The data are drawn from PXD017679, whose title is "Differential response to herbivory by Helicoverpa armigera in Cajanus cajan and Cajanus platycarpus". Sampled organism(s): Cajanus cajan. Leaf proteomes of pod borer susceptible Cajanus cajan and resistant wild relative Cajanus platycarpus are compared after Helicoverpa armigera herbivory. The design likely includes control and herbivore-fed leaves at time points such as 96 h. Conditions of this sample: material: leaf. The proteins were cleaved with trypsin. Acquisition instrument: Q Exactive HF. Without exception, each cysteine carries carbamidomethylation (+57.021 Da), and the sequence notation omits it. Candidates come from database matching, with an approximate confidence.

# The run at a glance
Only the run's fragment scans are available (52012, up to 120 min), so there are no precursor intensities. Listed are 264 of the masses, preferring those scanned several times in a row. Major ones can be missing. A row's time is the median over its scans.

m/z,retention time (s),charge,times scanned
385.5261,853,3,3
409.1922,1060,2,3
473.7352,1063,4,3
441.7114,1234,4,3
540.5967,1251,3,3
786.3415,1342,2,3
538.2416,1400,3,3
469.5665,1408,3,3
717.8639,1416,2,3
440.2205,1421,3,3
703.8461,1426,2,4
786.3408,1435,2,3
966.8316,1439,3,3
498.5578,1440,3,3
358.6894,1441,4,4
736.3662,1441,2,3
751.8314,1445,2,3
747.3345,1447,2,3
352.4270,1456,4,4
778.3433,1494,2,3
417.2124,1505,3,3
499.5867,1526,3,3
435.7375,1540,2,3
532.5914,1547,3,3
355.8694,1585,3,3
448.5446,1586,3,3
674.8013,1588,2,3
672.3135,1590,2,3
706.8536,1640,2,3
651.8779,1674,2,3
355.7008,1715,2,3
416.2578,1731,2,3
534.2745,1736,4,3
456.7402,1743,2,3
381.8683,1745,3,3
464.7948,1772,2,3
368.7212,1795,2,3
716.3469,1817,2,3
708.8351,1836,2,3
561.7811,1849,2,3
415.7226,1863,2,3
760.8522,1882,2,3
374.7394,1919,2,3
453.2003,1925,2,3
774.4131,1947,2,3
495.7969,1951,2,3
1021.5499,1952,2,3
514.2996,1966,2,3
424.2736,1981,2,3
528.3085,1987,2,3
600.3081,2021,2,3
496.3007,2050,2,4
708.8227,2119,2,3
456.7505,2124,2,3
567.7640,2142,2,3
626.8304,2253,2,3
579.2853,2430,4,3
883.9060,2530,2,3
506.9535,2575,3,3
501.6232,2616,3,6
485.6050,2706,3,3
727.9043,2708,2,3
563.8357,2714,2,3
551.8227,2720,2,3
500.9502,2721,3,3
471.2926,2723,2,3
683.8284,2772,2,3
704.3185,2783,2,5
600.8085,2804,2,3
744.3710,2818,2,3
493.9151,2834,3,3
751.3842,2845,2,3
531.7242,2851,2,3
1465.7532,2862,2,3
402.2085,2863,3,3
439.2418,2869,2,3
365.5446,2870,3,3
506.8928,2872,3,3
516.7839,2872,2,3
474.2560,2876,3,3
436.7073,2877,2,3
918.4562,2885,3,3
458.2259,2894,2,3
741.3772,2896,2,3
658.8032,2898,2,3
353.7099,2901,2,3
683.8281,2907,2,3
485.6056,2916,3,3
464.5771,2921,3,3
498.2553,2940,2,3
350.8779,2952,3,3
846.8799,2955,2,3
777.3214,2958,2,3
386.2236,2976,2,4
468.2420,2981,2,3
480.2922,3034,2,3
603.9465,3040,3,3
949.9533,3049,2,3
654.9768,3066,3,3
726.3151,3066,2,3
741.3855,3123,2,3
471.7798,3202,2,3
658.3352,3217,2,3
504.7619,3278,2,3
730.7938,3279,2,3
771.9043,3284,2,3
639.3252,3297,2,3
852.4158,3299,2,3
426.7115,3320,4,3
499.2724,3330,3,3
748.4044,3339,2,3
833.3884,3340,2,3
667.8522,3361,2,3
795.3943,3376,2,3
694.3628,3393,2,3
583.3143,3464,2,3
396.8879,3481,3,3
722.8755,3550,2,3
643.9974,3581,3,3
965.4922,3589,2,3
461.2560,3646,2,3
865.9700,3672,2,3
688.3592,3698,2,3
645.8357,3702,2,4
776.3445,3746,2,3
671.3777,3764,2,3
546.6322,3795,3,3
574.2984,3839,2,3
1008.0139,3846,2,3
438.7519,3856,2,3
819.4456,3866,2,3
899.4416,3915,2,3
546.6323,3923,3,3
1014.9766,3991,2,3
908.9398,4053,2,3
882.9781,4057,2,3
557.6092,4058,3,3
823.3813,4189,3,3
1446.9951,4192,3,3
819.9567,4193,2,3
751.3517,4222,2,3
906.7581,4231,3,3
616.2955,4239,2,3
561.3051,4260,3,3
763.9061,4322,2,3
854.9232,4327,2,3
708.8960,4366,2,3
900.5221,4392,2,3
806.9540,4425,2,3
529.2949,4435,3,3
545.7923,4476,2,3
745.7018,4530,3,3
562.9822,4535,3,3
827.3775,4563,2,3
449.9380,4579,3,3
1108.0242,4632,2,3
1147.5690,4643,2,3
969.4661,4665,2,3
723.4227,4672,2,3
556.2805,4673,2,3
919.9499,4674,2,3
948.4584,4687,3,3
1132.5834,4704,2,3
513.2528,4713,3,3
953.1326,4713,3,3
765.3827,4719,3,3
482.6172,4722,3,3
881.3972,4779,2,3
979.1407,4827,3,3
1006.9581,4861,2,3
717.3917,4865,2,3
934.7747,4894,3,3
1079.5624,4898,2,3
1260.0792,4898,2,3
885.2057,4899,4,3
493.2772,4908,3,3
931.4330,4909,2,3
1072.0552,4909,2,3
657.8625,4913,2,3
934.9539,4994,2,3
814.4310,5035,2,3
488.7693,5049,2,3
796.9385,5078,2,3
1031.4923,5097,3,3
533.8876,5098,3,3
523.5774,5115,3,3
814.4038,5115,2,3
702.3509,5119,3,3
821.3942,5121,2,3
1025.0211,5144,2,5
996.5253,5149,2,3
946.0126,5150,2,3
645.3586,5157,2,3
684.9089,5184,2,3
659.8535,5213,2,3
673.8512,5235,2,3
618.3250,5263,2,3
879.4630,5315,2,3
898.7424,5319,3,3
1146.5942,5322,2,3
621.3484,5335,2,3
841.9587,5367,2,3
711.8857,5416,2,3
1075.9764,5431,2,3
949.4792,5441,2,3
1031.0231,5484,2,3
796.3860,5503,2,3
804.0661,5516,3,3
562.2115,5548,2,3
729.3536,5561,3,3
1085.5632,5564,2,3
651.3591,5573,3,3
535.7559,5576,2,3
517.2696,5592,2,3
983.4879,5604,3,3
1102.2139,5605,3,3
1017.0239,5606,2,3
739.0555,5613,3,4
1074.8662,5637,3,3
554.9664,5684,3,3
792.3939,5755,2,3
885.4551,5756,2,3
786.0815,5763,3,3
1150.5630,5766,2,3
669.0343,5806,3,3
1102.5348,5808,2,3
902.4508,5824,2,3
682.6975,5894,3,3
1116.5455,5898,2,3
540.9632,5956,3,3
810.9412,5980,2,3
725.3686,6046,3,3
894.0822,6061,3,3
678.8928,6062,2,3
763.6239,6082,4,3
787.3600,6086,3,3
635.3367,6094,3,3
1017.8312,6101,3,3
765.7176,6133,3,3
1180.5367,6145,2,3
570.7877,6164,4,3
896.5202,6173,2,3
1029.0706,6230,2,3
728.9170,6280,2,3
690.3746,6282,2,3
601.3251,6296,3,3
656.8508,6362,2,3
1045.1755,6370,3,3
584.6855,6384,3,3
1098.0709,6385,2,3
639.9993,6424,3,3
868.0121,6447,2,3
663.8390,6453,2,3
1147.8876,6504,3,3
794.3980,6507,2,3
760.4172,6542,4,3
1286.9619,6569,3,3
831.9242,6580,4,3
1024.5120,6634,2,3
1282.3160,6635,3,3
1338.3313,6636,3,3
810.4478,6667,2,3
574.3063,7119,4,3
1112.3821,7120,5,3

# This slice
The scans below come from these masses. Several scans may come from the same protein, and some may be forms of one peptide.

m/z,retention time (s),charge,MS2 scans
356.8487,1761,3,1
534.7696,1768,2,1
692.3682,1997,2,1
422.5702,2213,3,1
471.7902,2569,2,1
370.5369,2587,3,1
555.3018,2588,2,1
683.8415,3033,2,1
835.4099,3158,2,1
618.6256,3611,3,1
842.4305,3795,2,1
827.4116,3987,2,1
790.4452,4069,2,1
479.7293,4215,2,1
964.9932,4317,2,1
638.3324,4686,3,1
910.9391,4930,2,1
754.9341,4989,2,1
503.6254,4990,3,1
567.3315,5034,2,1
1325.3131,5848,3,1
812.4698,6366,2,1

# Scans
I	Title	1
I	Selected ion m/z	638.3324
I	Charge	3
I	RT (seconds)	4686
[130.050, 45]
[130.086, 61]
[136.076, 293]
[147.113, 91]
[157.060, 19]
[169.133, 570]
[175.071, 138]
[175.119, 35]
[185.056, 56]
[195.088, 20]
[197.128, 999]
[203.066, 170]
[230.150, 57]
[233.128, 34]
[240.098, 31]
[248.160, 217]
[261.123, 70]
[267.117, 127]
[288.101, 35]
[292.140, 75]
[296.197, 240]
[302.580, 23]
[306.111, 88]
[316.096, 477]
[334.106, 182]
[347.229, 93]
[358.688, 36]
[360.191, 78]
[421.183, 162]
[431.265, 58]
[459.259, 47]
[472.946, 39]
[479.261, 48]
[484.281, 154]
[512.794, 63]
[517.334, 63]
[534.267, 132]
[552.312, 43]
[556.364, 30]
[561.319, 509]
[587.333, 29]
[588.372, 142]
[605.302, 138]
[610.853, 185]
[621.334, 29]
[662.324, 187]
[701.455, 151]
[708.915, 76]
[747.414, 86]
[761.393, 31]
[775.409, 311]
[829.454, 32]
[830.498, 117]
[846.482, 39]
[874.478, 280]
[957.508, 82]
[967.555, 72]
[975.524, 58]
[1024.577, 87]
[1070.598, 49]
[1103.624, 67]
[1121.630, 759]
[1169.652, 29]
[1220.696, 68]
Labelled peaks: y1-NH3 = 130.086; imm. Y = 136.076; y1 = 147.113; int. PV-CO = 169.133; a2 = 175.071; b2-H2O = 185.056; int. GH = 195.088; int. PV = 197.128; b2 = 203.066; y2-H2O = 230.150; int. YP-CO = 233.128; y2 = 248.160; int. YP = 261.123; int. PGH = 292.140; int. PVV = 296.197; a3 = 306.111; b3-H2O = 316.096; b3 = 334.106; y3 = 347.229; int. YPV = 360.191; int. PGHE = 421.183; int. YPVV = 459.259; y9++ = 484.281; y10++ = 512.794; y5 = 517.334; int. PGHEI = 534.267; y11-H2O++ = 552.312; y11++ = 561.319; int. PVVPGH = 587.333; y6 = 588.372; int. PGHEIA = 605.302; y12++ = 610.853; y7 = 701.455; y14++ = 708.915; y8 = 830.498; y9 = 967.555; y10 = 1024.577; y11-H2O = 1103.624; y11 = 1121.630; y12 = 1220.696
Suggested sequence: DSMYPVVPGHEIAGIVTK
P(correct): 99%
Lower-ranked matches: none in contention

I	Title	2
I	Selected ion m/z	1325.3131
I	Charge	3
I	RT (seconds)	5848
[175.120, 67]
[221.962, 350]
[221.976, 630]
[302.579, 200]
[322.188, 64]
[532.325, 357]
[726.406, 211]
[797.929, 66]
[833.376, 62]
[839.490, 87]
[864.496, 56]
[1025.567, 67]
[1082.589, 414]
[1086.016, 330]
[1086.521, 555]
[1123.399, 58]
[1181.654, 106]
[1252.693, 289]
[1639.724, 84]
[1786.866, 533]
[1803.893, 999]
Labelled peaks: nothing assigned
Suggested sequence: no peptide assigned

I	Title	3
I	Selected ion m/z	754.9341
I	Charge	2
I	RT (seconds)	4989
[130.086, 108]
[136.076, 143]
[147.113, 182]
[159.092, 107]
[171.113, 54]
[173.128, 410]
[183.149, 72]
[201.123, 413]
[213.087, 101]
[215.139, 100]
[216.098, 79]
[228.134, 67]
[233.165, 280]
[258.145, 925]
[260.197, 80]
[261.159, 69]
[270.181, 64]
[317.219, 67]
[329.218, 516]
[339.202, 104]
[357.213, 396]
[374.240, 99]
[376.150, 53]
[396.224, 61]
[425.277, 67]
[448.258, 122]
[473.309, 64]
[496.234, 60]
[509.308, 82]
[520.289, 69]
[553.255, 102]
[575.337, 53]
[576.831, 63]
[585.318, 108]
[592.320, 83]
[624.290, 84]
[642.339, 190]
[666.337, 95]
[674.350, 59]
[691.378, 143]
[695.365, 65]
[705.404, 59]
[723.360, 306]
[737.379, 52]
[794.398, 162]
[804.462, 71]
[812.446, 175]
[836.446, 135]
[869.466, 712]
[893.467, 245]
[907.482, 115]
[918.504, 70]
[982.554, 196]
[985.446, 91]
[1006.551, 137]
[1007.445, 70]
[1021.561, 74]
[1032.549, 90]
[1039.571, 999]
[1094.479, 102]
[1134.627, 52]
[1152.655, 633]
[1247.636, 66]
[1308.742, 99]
Labelled peaks: y1-NH3 = 130.086; y1 = 147.113; int. LG = 171.113; a2 = 173.128; b2 = 201.123; int. GLG = 228.134; b3 = 258.145; int. LGV = 270.181; y3 = 317.219; a4 = 329.218; b4-H2O = 339.202; b4 = 357.213; y4 = 448.258; b6-H2O = 509.308; y11++ = 520.289; y12++ = 576.831; y5 = 585.318; y6 = 642.339; y8 = 812.446; y9 = 869.466; y10 = 982.554; y11 = 1039.571; y12 = 1152.655; y14 = 1308.742
Suggested sequence: SLGVIGLGGLGHMAVK
P(correct): 99%
Lower-ranked matches: none in contention

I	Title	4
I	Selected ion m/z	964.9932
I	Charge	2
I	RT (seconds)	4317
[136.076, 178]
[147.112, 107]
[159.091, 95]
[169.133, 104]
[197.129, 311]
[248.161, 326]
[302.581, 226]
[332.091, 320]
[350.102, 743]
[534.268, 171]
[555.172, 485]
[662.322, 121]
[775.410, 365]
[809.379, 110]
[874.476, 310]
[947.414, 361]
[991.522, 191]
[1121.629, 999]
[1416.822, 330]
Relative to scan 1, this peptide measures about 16.00 Da heavier. The peaks in common include scan 1's y1, y2 and y11. Shifted by that mass: scan 1's b3 to 350.102.
Labelled peaks: imm. Y = 136.076; y1 = 147.112; int. PV-CO = 169.133; int. PV = 197.129; y2 = 248.161; b3-H2O = 332.091; b3 = 350.102; int. PGHEI = 534.268; y11 = 1121.629; y14 = 1416.822
Suggested sequence: DSM(ox)YPVVPGHEIAGIVTK
P(correct): 90%
Lower-ranked matches: none in contention

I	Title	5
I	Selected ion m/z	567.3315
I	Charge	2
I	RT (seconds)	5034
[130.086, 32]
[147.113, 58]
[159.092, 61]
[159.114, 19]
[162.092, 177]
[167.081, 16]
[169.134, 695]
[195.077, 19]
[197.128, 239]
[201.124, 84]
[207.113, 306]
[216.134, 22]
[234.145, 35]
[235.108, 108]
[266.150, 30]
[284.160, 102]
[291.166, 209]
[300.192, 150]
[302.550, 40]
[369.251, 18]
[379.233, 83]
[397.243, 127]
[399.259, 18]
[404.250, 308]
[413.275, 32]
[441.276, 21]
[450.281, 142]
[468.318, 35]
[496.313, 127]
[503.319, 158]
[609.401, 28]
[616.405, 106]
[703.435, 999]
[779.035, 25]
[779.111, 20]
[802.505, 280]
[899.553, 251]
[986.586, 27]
Labelled peaks: y1-NH3 = 130.086; y1 = 147.113; int. PV-CO = 169.134; int. PV = 197.128; int. SL = 201.124; a2 = 207.113; y2-H2O = 216.134; y2 = 234.145; b2 = 235.108; int. SPV-H2O = 266.150; int. SPV = 284.160; y3 = 291.166; y6-NH3++ = 300.192; int. PVSL = 397.243; int. VSLV = 399.259; y4 = 404.250; int. SLVI = 413.275; y9-H2O++ = 441.276; y9++ = 450.281; int. PVSLV = 496.313; y5 = 503.319; int. PVSLVI = 609.401; y6 = 616.405; y7 = 703.435; y8 = 802.505; y9 = 899.553; y10 = 986.586
Suggested sequence: FSPVSLVIGSK
P(correct): 99%
Lower-ranked matches: none in contention

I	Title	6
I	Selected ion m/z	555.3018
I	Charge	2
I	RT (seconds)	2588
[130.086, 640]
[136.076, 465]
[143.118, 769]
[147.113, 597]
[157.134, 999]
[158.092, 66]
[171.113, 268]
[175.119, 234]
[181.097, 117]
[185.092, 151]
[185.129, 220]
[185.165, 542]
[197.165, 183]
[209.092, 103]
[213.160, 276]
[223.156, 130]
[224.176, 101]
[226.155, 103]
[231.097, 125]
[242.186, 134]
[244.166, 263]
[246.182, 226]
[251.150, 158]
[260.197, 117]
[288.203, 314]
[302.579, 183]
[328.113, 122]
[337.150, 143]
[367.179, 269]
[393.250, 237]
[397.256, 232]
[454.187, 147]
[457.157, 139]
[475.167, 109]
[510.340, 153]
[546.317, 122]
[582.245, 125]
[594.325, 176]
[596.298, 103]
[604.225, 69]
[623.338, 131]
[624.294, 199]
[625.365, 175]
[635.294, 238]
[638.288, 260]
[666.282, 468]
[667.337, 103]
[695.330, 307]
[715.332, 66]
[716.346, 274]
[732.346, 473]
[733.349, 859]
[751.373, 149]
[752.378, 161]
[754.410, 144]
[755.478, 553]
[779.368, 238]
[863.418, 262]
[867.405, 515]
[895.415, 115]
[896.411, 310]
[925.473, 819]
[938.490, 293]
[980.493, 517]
Labelled peaks: y1-NH3 = 130.086; y1 = 147.113; a2 = 157.134; b2 = 185.129; y2-H2O = 242.186; y2 = 260.197; y3 = 397.256; y4 = 510.340; y5 = 625.365; b7-H2O = 695.330; y6 = 754.410; y8 = 925.473
Suggested sequence: ALGNEDLHIK
P(correct): 99%
Lower-ranked matches: none in contention

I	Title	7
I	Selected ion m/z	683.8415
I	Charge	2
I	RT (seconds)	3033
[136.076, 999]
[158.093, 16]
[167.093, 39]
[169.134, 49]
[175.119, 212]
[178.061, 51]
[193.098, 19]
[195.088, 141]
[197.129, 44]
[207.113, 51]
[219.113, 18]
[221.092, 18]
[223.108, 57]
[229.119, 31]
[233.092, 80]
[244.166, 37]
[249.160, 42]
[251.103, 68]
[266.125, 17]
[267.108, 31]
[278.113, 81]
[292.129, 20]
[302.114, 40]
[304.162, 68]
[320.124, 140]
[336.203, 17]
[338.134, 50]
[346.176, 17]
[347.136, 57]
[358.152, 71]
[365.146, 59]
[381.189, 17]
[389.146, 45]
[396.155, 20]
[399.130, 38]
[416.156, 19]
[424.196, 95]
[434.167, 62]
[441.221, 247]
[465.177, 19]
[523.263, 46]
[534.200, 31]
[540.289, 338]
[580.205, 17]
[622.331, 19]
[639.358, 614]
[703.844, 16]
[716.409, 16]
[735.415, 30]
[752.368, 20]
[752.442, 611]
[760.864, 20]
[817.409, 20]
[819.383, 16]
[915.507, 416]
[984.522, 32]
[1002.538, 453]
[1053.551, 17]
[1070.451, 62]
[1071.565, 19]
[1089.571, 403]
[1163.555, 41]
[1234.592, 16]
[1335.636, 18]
Labelled peaks: imm. Y = 136.076; y1-NH3 = 158.093; y1 = 175.119; int. GY-CO = 193.098; int. GY = 221.092; int. YS-CO = 223.108; int. YS-H2O = 233.092; int. YS = 251.103; int. HE = 267.108; b3 = 278.113; y2 = 304.162; int. YSS-H2O = 320.124; int. VVH = 336.203; int. YSS = 338.134; b4-H2O = 347.136; b4 = 365.146; y3-NH3 = 424.196; b5-H2O = 434.167; y3 = 441.221; y4-NH3 = 523.263; y4 = 540.289; y5-NH3 = 622.331; y5 = 639.358; y6-NH3 = 735.415; y6 = 752.442; y7 = 915.507; y8-H2O = 984.522; y8 = 1002.538; y9-H2O = 1071.565; y9 = 1089.571
Suggested sequence: GGYSSYIVVHER
P(correct): 99%
Lower-ranked matches: none in contention

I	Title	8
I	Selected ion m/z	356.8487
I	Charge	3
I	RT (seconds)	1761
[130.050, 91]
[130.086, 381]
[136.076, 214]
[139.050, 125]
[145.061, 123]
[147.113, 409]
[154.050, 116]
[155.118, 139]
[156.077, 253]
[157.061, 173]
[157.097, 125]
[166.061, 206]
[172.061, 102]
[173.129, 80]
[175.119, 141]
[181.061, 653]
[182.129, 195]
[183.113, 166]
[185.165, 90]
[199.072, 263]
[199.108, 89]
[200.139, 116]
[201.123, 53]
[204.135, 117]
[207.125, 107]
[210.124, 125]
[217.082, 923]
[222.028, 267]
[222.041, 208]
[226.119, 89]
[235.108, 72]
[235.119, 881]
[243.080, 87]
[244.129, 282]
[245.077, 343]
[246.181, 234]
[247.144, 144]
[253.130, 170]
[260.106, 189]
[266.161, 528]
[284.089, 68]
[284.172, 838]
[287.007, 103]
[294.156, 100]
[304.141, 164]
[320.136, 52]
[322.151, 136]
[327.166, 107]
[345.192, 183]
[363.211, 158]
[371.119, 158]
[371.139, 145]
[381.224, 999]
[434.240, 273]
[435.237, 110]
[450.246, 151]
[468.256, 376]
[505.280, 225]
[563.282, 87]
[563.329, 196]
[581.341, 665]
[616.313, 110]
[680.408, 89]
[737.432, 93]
Labelled peaks: y1-NH3 = 130.086; y1 = 147.113; a2 = 217.082; y4-NH3++ = 226.119; int. SGV = 244.129; b2 = 245.077; y2-H2O = 266.161; y2 = 284.172; int. SPH-H2O = 304.141; int. SPH = 322.151; b4-H2O = 371.119; y3 = 381.224; int. LSPH = 435.237; y4-H2O = 450.246; y4 = 468.256; y5-H2O = 563.329; y5 = 581.341; y6 = 680.408; y7 = 737.432
Suggested sequence: DESGVLSPHK
P(correct): 99%
Lower-ranked matches: none in contention

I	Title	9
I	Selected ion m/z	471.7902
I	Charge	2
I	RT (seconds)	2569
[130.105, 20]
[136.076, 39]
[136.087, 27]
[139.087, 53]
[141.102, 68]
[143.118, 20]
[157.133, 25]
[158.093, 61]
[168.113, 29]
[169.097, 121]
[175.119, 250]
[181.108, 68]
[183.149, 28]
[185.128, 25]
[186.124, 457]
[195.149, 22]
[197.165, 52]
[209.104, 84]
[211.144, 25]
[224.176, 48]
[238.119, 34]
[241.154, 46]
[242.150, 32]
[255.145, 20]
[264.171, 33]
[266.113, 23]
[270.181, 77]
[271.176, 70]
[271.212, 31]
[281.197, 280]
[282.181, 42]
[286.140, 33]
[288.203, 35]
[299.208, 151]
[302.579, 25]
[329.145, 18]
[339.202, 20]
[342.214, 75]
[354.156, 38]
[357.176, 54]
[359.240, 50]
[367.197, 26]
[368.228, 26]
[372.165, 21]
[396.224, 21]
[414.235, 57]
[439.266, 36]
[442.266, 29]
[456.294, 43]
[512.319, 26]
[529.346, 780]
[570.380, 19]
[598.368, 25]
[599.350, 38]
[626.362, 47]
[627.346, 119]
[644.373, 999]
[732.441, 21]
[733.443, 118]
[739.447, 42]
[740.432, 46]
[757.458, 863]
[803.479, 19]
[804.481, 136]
Labelled peaks: y1-NH3 = 158.093; b2-H2O = 168.113; b2-NH3 = 169.097; y1 = 175.119; b2 = 186.124; a3 = 271.212; b3-H2O = 281.197; b3-NH3 = 282.181; b3 = 299.208; int. NIE = 357.176; y5-H2O = 626.362; y5-NH3 = 627.346; y5 = 644.373; y6-H2O = 739.447; y6-NH3 = 740.432; y6 = 757.458
Suggested sequence: GKILNIER
P(correct): 30%
Lower-ranked matches: anything else, probability 70%

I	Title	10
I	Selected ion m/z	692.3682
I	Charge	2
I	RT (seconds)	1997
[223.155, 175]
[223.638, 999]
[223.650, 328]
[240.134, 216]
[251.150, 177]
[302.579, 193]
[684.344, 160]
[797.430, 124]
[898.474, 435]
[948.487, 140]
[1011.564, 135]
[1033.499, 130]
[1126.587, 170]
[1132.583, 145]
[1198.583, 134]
Labelled peaks: b2-H2O = 240.134; y6 = 684.344; y7 = 797.430; y8 = 898.474; y9 = 1011.564; y10 = 1126.587
Suggested sequence: EKDITLSGEHVR
P(correct): 90%
Lower-ranked matches: none in contention

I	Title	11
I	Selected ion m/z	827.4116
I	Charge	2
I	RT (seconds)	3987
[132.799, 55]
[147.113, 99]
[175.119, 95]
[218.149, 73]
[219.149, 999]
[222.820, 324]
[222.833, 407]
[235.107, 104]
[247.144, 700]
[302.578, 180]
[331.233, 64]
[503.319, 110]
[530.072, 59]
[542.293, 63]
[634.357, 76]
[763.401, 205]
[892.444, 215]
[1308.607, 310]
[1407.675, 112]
Labelled peaks: y1 = 147.113; y2 = 218.149; a2 = 219.149; b2 = 247.144; y3 = 331.233; y5 = 503.319; y6 = 634.357; y7 = 763.401; y8 = 892.444; y12 = 1308.607; y13 = 1407.675
Suggested sequence: FVVSSNQEEMTALAK
P(correct): 99%
Lower-ranked matches: none in contention

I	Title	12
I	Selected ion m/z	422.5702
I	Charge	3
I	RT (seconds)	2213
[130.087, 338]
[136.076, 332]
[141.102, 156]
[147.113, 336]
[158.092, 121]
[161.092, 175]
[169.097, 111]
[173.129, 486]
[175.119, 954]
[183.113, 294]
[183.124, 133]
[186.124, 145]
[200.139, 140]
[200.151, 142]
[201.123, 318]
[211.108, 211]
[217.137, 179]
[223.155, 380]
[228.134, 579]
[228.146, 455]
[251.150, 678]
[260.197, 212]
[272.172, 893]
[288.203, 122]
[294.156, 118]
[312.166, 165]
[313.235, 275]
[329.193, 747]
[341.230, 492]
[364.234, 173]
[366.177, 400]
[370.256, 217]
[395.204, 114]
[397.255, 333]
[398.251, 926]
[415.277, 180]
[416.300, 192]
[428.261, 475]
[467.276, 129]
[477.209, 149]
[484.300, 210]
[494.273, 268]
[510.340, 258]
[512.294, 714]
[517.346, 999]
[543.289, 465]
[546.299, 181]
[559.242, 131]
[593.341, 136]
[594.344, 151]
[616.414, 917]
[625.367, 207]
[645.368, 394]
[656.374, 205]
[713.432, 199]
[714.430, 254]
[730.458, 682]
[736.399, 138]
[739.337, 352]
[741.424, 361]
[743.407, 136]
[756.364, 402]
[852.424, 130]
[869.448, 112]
Compared with scan 6, this peptide measures about 156.10 Da heavier. Shared peaks include scan 6's y1, y2, y3, y4 and y5. Shifted by that mass: that scan's b2 to 341.230 (b3 here).
Labelled peaks: y1-NH3 = 130.087; y1 = 147.113; a2 = 200.151; b2 = 228.146; y2 = 260.197; b6-H2O++ = 312.166; a3 = 313.235; b3 = 341.230; int. LHI = 364.234; int. DLH = 366.177; a4 = 370.256; y3 = 397.255; b4 = 398.251; a5 = 484.300; y4 = 510.340; b5 = 512.294; y10-H2O++ = 546.299; y5 = 625.367; y6-H2O = 736.399; b7-NH3 = 739.337; b7 = 756.364; b8-NH3 = 852.424; b8 = 869.448
Suggested sequence: RALGNEDLHIK
P(correct): 99%
Lower-ranked matches: none in contention
Further peaks fit a co-eluting peptide: TSIDVGPR [z=2] - y1 = 175.119; y2 = 272.172; y3 = 329.193; y4 = 428.261; y5 = 543.289; y6 = 656.374; y7 = 743.407

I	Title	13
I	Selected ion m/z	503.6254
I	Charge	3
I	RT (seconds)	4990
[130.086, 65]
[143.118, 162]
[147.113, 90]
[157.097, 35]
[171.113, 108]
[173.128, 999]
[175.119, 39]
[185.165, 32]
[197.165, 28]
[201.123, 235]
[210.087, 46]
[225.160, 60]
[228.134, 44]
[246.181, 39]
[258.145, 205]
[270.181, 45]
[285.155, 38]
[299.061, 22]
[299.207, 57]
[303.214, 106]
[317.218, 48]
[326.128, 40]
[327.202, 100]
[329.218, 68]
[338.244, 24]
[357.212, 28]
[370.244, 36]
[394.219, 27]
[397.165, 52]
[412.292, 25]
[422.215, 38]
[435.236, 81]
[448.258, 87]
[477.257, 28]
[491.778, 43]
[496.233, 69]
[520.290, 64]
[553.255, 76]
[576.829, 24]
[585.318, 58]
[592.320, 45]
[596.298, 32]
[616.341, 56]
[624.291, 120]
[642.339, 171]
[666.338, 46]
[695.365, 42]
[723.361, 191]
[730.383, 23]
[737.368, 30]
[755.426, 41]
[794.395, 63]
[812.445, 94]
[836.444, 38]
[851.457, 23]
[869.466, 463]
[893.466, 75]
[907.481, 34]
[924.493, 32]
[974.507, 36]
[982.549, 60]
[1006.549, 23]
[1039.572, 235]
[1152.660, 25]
Same neutral mass as scan 3, in a different charge state and at about the same time. Shared peaks include scan 3's y6, y8, y9, y10, y11, y11++, y12 and y12++.
Labelled peaks: y1-NH3 = 130.086; y1 = 147.113; int. GV = 157.097; a2 = 173.128; b2 = 201.123; int. GLG = 228.134; y2 = 246.181; b3 = 258.145; int. LGV = 270.181; int. GLGG = 285.155; y3-H2O = 299.207; y3 = 317.218; int. GHM = 326.128; int. GVIG = 327.202; a4 = 329.218; b4 = 357.212; int. GHMA = 397.165; y9++ = 435.236; y4 = 448.258; y10++ = 491.778; y11++ = 520.290; y12++ = 576.829; y5 = 585.318; y6 = 642.339; y7 = 755.426; y8 = 812.445; y9 = 869.466; y10 = 982.549; y11 = 1039.572; y12 = 1152.660
Suggested sequence: SLGVIGLGGLGHMAVK
P(correct): 99%
Lower-ranked matches: none in contention
Further peaks fit a co-eluting peptide: LGIQEVHFLPFNPTDKR [z=4] - b2 = 171.113; y1 = 175.119; y2 = 303.214; y5 = 616.341; y6 = 730.383; b8 = 924.493; y8 = 974.507

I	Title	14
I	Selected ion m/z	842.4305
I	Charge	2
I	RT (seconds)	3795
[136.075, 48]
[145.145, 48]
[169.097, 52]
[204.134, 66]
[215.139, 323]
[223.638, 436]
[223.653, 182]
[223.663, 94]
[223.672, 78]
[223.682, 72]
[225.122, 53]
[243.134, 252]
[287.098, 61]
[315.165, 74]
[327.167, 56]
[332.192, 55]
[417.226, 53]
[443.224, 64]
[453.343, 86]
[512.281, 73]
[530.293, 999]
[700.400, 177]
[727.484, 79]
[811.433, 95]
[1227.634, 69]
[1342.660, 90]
Labelled peaks: nothing assigned
Suggested sequence: unassigned

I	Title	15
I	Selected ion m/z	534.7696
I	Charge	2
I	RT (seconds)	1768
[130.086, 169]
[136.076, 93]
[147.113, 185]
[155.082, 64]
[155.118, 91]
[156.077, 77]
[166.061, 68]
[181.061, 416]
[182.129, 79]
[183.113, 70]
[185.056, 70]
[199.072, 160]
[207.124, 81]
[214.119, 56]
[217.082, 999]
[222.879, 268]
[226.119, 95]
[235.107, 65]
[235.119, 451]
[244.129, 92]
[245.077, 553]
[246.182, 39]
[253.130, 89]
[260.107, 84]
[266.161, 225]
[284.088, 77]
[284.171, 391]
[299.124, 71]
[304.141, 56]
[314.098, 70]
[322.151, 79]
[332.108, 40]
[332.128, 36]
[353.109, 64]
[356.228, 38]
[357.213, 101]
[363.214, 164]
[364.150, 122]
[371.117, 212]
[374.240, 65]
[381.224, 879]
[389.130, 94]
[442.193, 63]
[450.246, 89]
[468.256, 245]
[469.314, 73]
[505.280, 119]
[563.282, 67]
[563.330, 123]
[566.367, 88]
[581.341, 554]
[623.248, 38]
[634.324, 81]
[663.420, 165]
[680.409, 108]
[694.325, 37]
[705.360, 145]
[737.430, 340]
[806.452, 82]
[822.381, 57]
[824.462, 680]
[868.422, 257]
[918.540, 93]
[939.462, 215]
Same neutral mass as scan 8, in a different charge state and at about the same time. The peaks in common include scan 8's b2, y1, y2, y3, y4, y5, y6 and y7.
Labelled peaks: y1-NH3 = 130.086; y1 = 147.113; int. PH-CO = 207.124; a2 = 217.082; int. SGV-H2O = 226.119; int. PH = 235.119; int. SGV = 244.129; b2 = 245.077; y2-H2O = 266.161; y2 = 284.171; int. SPH-H2O = 304.141; b3-H2O = 314.098; int. SPH = 322.151; b3 = 332.108; int. SGVL = 357.213; y3-H2O = 363.214; b4-H2O = 371.117; y3 = 381.224; b4 = 389.130; y4-H2O = 450.246; y4 = 468.256; y5-H2O = 563.330; y5 = 581.341; y6 = 680.409; y7 = 737.430; y8-H2O = 806.452; y8 = 824.462
Suggested sequence: DESGVLSPHK
P(correct): 99%
Lower-ranked matches: none in contention

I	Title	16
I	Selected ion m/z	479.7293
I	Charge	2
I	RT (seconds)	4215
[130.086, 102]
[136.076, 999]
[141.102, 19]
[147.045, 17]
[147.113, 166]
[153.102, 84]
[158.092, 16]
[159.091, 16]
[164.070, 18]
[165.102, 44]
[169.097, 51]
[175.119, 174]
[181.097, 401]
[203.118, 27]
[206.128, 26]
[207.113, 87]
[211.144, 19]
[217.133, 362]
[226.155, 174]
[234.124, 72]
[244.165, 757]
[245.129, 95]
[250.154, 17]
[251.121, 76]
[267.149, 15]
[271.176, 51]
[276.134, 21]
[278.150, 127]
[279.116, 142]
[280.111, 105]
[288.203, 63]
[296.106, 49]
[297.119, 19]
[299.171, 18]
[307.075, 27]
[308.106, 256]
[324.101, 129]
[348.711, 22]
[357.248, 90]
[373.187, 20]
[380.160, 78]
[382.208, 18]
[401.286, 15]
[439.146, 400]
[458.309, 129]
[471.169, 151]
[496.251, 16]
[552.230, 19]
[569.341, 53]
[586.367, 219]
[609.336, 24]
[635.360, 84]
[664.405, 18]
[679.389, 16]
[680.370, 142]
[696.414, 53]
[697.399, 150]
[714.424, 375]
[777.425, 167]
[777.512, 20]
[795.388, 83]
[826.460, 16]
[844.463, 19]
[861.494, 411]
Labelled peaks: y1-NH3 = 130.086; imm. Y = 136.076; y1 = 147.113; y2-H2O = 226.155; y2 = 244.165; a2 = 296.106; b2 = 324.101; y3 = 357.248; int. CFM = 439.146; b3 = 471.169; int. CFMI = 552.230; y5 = 635.360; y6 = 795.388
Suggested sequence: YCFMIPK
P(correct): 99%
Lower-ranked matches: none in contention

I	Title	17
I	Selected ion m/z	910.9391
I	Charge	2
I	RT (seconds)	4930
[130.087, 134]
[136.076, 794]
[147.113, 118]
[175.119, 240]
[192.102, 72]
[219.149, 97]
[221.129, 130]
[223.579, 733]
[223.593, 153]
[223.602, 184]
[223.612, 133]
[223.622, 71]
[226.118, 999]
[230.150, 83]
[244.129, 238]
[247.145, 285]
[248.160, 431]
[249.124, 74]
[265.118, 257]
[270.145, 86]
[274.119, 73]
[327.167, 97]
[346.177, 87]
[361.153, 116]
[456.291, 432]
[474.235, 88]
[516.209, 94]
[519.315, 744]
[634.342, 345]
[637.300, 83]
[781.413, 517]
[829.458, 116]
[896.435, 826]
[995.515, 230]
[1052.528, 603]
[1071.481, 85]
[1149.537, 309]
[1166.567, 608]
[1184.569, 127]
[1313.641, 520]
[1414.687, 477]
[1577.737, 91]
Labelled peaks: y1-NH3 = 130.087; imm. Y = 136.076; y1 = 147.113; int. TF-CO = 221.129; b3-H2O = 226.118; y2-H2O = 230.150; b3 = 244.129; y2 = 248.160; int. TF = 249.124; int. YT = 265.118; y5 = 519.315; y6 = 634.342; b6-H2O = 637.300; y7 = 781.413; y8 = 896.435; y9 = 995.515; y10 = 1052.528; y11-NH3 = 1149.537; y11 = 1166.567; y12 = 1313.641; y13 = 1414.687; y14 = 1577.737
Suggested sequence: GSVYTFNGVDFDGTITK
P(correct): 99%
Lower-ranked matches: none in contention

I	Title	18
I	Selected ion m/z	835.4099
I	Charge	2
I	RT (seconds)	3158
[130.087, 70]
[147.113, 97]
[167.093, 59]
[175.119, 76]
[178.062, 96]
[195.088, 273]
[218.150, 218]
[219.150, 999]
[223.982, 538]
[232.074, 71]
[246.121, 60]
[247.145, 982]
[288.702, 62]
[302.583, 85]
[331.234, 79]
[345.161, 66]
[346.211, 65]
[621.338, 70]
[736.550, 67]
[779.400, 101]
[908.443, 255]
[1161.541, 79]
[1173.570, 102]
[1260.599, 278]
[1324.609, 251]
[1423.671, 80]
Against scan 11, this peptide measures about 16.00 Da heavier. Shared peaks include scan 11's b2, y1, y2 and y3. Shifted by that mass: scan 11's y7 to 779.400, y8 to 908.443, y12 to 1324.609, y13 to 1423.671.
Labelled peaks: y1-NH3 = 130.087; y1 = 147.113; y2 = 218.150; a2 = 219.150; b2 = 247.145; y3 = 331.234; b3 = 346.211; y7 = 779.400; y8 = 908.443; y11-CH4SO = 1173.570; y12 = 1324.609; y13 = 1423.671
Suggested sequence: FVVSSNQEEM(ox)TALAK
P(correct): 99%
Lower-ranked matches: none in contention

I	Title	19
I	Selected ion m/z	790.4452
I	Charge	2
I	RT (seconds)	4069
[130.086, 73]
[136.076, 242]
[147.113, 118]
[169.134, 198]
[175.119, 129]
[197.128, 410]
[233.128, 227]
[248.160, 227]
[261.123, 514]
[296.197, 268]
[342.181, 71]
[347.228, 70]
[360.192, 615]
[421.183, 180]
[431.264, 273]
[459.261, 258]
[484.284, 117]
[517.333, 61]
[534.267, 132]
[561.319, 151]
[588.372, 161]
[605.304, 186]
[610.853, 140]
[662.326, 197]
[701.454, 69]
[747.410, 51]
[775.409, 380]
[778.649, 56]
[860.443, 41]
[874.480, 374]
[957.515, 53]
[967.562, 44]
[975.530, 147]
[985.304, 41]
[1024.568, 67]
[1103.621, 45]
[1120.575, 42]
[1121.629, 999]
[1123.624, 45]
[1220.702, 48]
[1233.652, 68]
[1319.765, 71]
Compared with scan 1, the neutral mass is about 333.10 Da lighter. Shared peaks include that scan's y7, y9, y9++, y10, y11, y11++, y12 and y12++.
Labelled peaks: y1-NH3 = 130.086; imm. Y = 136.076; y1 = 147.113; int. PV-CO = 169.134; int. PV = 197.128; a2 = 233.128; y2 = 248.160; b2 = 261.123; int. PVV = 296.197; b3-H2O = 342.181; y3 = 347.228; b3 = 360.192; int. PGHE = 421.183; a4 = 431.264; b4 = 459.261; y9++ = 484.284; y5 = 517.333; int. PGHEI = 534.267; y11++ = 561.319; y6 = 588.372; int. PGHEIA = 605.304; y12++ = 610.853; y7 = 701.454; y9 = 967.562; y10 = 1024.568; y11-H2O = 1103.621; b11 = 1120.575; y11 = 1121.629; y12 = 1220.702; b12 = 1233.652; y13 = 1319.765
Suggested sequence: YPVVPGHEIAGIVTK
P(correct): 99%
Lower-ranked matches: none in contention

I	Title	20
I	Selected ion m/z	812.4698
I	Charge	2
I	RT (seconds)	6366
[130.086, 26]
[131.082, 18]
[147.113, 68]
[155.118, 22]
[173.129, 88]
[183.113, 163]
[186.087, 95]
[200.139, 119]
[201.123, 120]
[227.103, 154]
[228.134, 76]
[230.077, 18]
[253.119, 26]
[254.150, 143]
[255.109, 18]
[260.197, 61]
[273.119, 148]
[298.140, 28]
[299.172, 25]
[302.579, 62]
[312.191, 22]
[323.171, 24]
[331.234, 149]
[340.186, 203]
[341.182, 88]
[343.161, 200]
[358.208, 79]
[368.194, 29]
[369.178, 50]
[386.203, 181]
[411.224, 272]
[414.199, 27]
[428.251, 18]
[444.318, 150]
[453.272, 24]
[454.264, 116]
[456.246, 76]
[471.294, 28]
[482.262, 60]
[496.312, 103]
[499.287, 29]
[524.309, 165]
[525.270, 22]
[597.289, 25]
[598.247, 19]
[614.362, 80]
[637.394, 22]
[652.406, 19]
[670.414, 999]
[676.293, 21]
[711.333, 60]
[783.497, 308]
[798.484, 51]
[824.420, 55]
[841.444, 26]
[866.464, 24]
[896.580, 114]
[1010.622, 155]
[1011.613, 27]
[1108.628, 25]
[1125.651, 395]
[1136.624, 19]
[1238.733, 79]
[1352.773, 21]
Labelled peaks: nothing assigned
Suggested sequence: unidentified

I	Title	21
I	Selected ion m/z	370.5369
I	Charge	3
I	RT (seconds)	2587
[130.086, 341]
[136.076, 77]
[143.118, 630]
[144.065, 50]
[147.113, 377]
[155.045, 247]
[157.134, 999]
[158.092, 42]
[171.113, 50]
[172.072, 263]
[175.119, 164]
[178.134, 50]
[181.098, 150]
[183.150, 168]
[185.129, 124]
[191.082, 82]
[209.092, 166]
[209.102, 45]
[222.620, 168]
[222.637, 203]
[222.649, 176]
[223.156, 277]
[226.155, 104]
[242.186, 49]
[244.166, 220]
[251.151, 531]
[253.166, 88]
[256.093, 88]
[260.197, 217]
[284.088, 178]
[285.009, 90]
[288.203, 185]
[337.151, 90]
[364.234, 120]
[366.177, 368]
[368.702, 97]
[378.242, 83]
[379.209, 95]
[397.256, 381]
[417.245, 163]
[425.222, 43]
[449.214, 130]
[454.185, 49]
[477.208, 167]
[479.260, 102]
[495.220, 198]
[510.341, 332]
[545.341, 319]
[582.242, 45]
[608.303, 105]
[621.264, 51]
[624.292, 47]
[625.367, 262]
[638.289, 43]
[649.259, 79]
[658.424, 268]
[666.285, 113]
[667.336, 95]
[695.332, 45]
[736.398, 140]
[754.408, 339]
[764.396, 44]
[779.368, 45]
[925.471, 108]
The same neutral mass as scan 6, in a different charge state and at about the same time. Recurring here: scan 6's b2, y1, y2, y3, y4, y5, y6 and y8.
Labelled peaks: y1-NH3 = 130.086; y1 = 147.113; a2 = 157.134; b2 = 185.129; y2-H2O = 242.186; y2 = 260.197; int. LHI = 364.234; int. DLH = 366.177; y6-H2O++ = 368.702; y3 = 397.256; int. DLHI = 479.260; int. EDLH = 495.220; y4 = 510.341; y5 = 625.367; b7-H2O = 695.332; y6-H2O = 736.398; y6 = 754.408; y8 = 925.471
Suggested sequence: ALGNEDLHIK
P(correct): 99%
Lower-ranked matches: none in contention

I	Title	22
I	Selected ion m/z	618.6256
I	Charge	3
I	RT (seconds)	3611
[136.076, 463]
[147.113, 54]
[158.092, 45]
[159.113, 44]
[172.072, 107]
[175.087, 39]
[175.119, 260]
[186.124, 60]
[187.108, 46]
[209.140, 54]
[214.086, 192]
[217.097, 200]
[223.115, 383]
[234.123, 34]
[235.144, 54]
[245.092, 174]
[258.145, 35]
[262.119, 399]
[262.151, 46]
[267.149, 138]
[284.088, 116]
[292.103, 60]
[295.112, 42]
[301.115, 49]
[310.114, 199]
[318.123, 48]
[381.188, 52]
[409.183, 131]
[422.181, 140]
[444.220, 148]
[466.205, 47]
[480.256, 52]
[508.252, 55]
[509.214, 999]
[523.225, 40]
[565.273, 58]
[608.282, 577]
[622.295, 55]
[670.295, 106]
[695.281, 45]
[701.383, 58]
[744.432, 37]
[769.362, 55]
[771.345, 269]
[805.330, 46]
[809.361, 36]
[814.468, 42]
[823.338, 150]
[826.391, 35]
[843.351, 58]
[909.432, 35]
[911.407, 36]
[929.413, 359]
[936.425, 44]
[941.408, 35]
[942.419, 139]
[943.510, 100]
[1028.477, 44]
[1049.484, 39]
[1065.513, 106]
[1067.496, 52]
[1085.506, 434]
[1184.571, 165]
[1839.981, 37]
Labelled peaks: imm. Y = 136.076; y1-NH3 = 158.092; int. VS-CO = 159.113; y1 = 175.119; int. VS = 187.108; a2 = 234.123; b2-NH3 = 245.092; int. VGT = 258.145; b2 = 262.119; int. GDH = 310.114; y2-NH3 = 318.123; int. VGDH = 409.183; y3 = 422.181; y4 = 509.214; y5 = 608.282; b6 = 670.295; b7 = 769.362; y6 = 771.345; b8-NH3 = 809.361; b8 = 826.391; y8-H2O = 911.407; y8 = 929.413; y9 = 1028.477; b11-H2O = 1065.513; y10-H2O = 1067.496; y10 = 1085.506; y11 = 1184.571
Suggested sequence: FNVGDHVGVGTYVSSCR
P(correct): 99%
Lower-ranked matches: none in contention

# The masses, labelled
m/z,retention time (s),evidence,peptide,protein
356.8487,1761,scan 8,DESGVLSPHK,Cinnamyl alcohol dehydrogenase 1 (A0A151T7W0)
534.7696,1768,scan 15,DESGVLSPHK,Cinnamyl alcohol dehydrogenase 1 (A0A151T7W0)
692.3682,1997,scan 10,EKDITLSGEHVR,DNA gyrase subunit B (A0A151TTM7)
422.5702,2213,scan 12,RALGNEDLHIK,Cinnamyl alcohol dehydrogenase 1 (A0A151T7W0)
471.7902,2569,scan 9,GKILNIER (only a guess),"DNA gyrase subunit B (A0A151TTM7), if the peptide is right"
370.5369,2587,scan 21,ALGNEDLHIK,Cinnamyl alcohol dehydrogenase 1 (A0A151T7W0)
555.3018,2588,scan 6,ALGNEDLHIK,Cinnamyl alcohol dehydrogenase 1 (A0A151T7W0)
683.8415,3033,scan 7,GGYSSYIVVHER,Cinnamyl alcohol dehydrogenase 1 (A0A151T7W0)
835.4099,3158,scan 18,FVVSSNQEEM(ox)TALAK,Cinnamyl alcohol dehydrogenase 1 (A0A151T7W0)
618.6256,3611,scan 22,FNVGDHVGVGTYVSSCR,Cinnamyl alcohol dehydrogenase 1 (A0A151T7W0)
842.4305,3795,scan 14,no label,-
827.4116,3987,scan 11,FVVSSNQEEMTALAK,Cinnamyl alcohol dehydrogenase 1 (A0A151T7W0)
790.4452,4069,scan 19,YPVVPGHEIAGIVTK,Cinnamyl alcohol dehydrogenase 1 (A0A151T7W0)
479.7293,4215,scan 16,YCFMIPK,Cinnamyl alcohol dehydrogenase 1 (A0A151T7W0)
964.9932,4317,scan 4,DSM(ox)YPVVPGHEIAGIVTK,Cinnamyl alcohol dehydrogenase 1 (A0A151T7W0)
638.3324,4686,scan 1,DSMYPVVPGHEIAGIVTK,Cinnamyl alcohol dehydrogenase 1 (A0A151T7W0)
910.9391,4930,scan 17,GSVYTFNGVDFDGTITK,Cinnamyl alcohol dehydrogenase 1 (A0A151T7W0)
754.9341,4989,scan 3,SLGVIGLGGLGHMAVK,Cinnamyl alcohol dehydrogenase 1 (A0A151T7W0)
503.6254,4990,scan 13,SLGVIGLGGLGHMAVK,Cinnamyl alcohol dehydrogenase 1 (A0A151T7W0)
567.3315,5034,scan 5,FSPVSLVIGSK,Cinnamyl alcohol dehydrogenase 1 (A0A151T7W0)
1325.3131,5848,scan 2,no label,-
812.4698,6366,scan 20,no label,-

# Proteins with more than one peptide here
- Scans 1, 3, 4, 5, 6, 7, 8, 11, 12, 13, 15, 16, 17, 18, 19, 21 and 22: 12 peptides of Cinnamyl alcohol dehydrogenase 1 (KK1_017659, A0A151T7W0). These scans cover residues 17-26, 30-40, 60-77, 85-101, 117-152, 184-199, 230-244 and 283-293 of its 355 residues.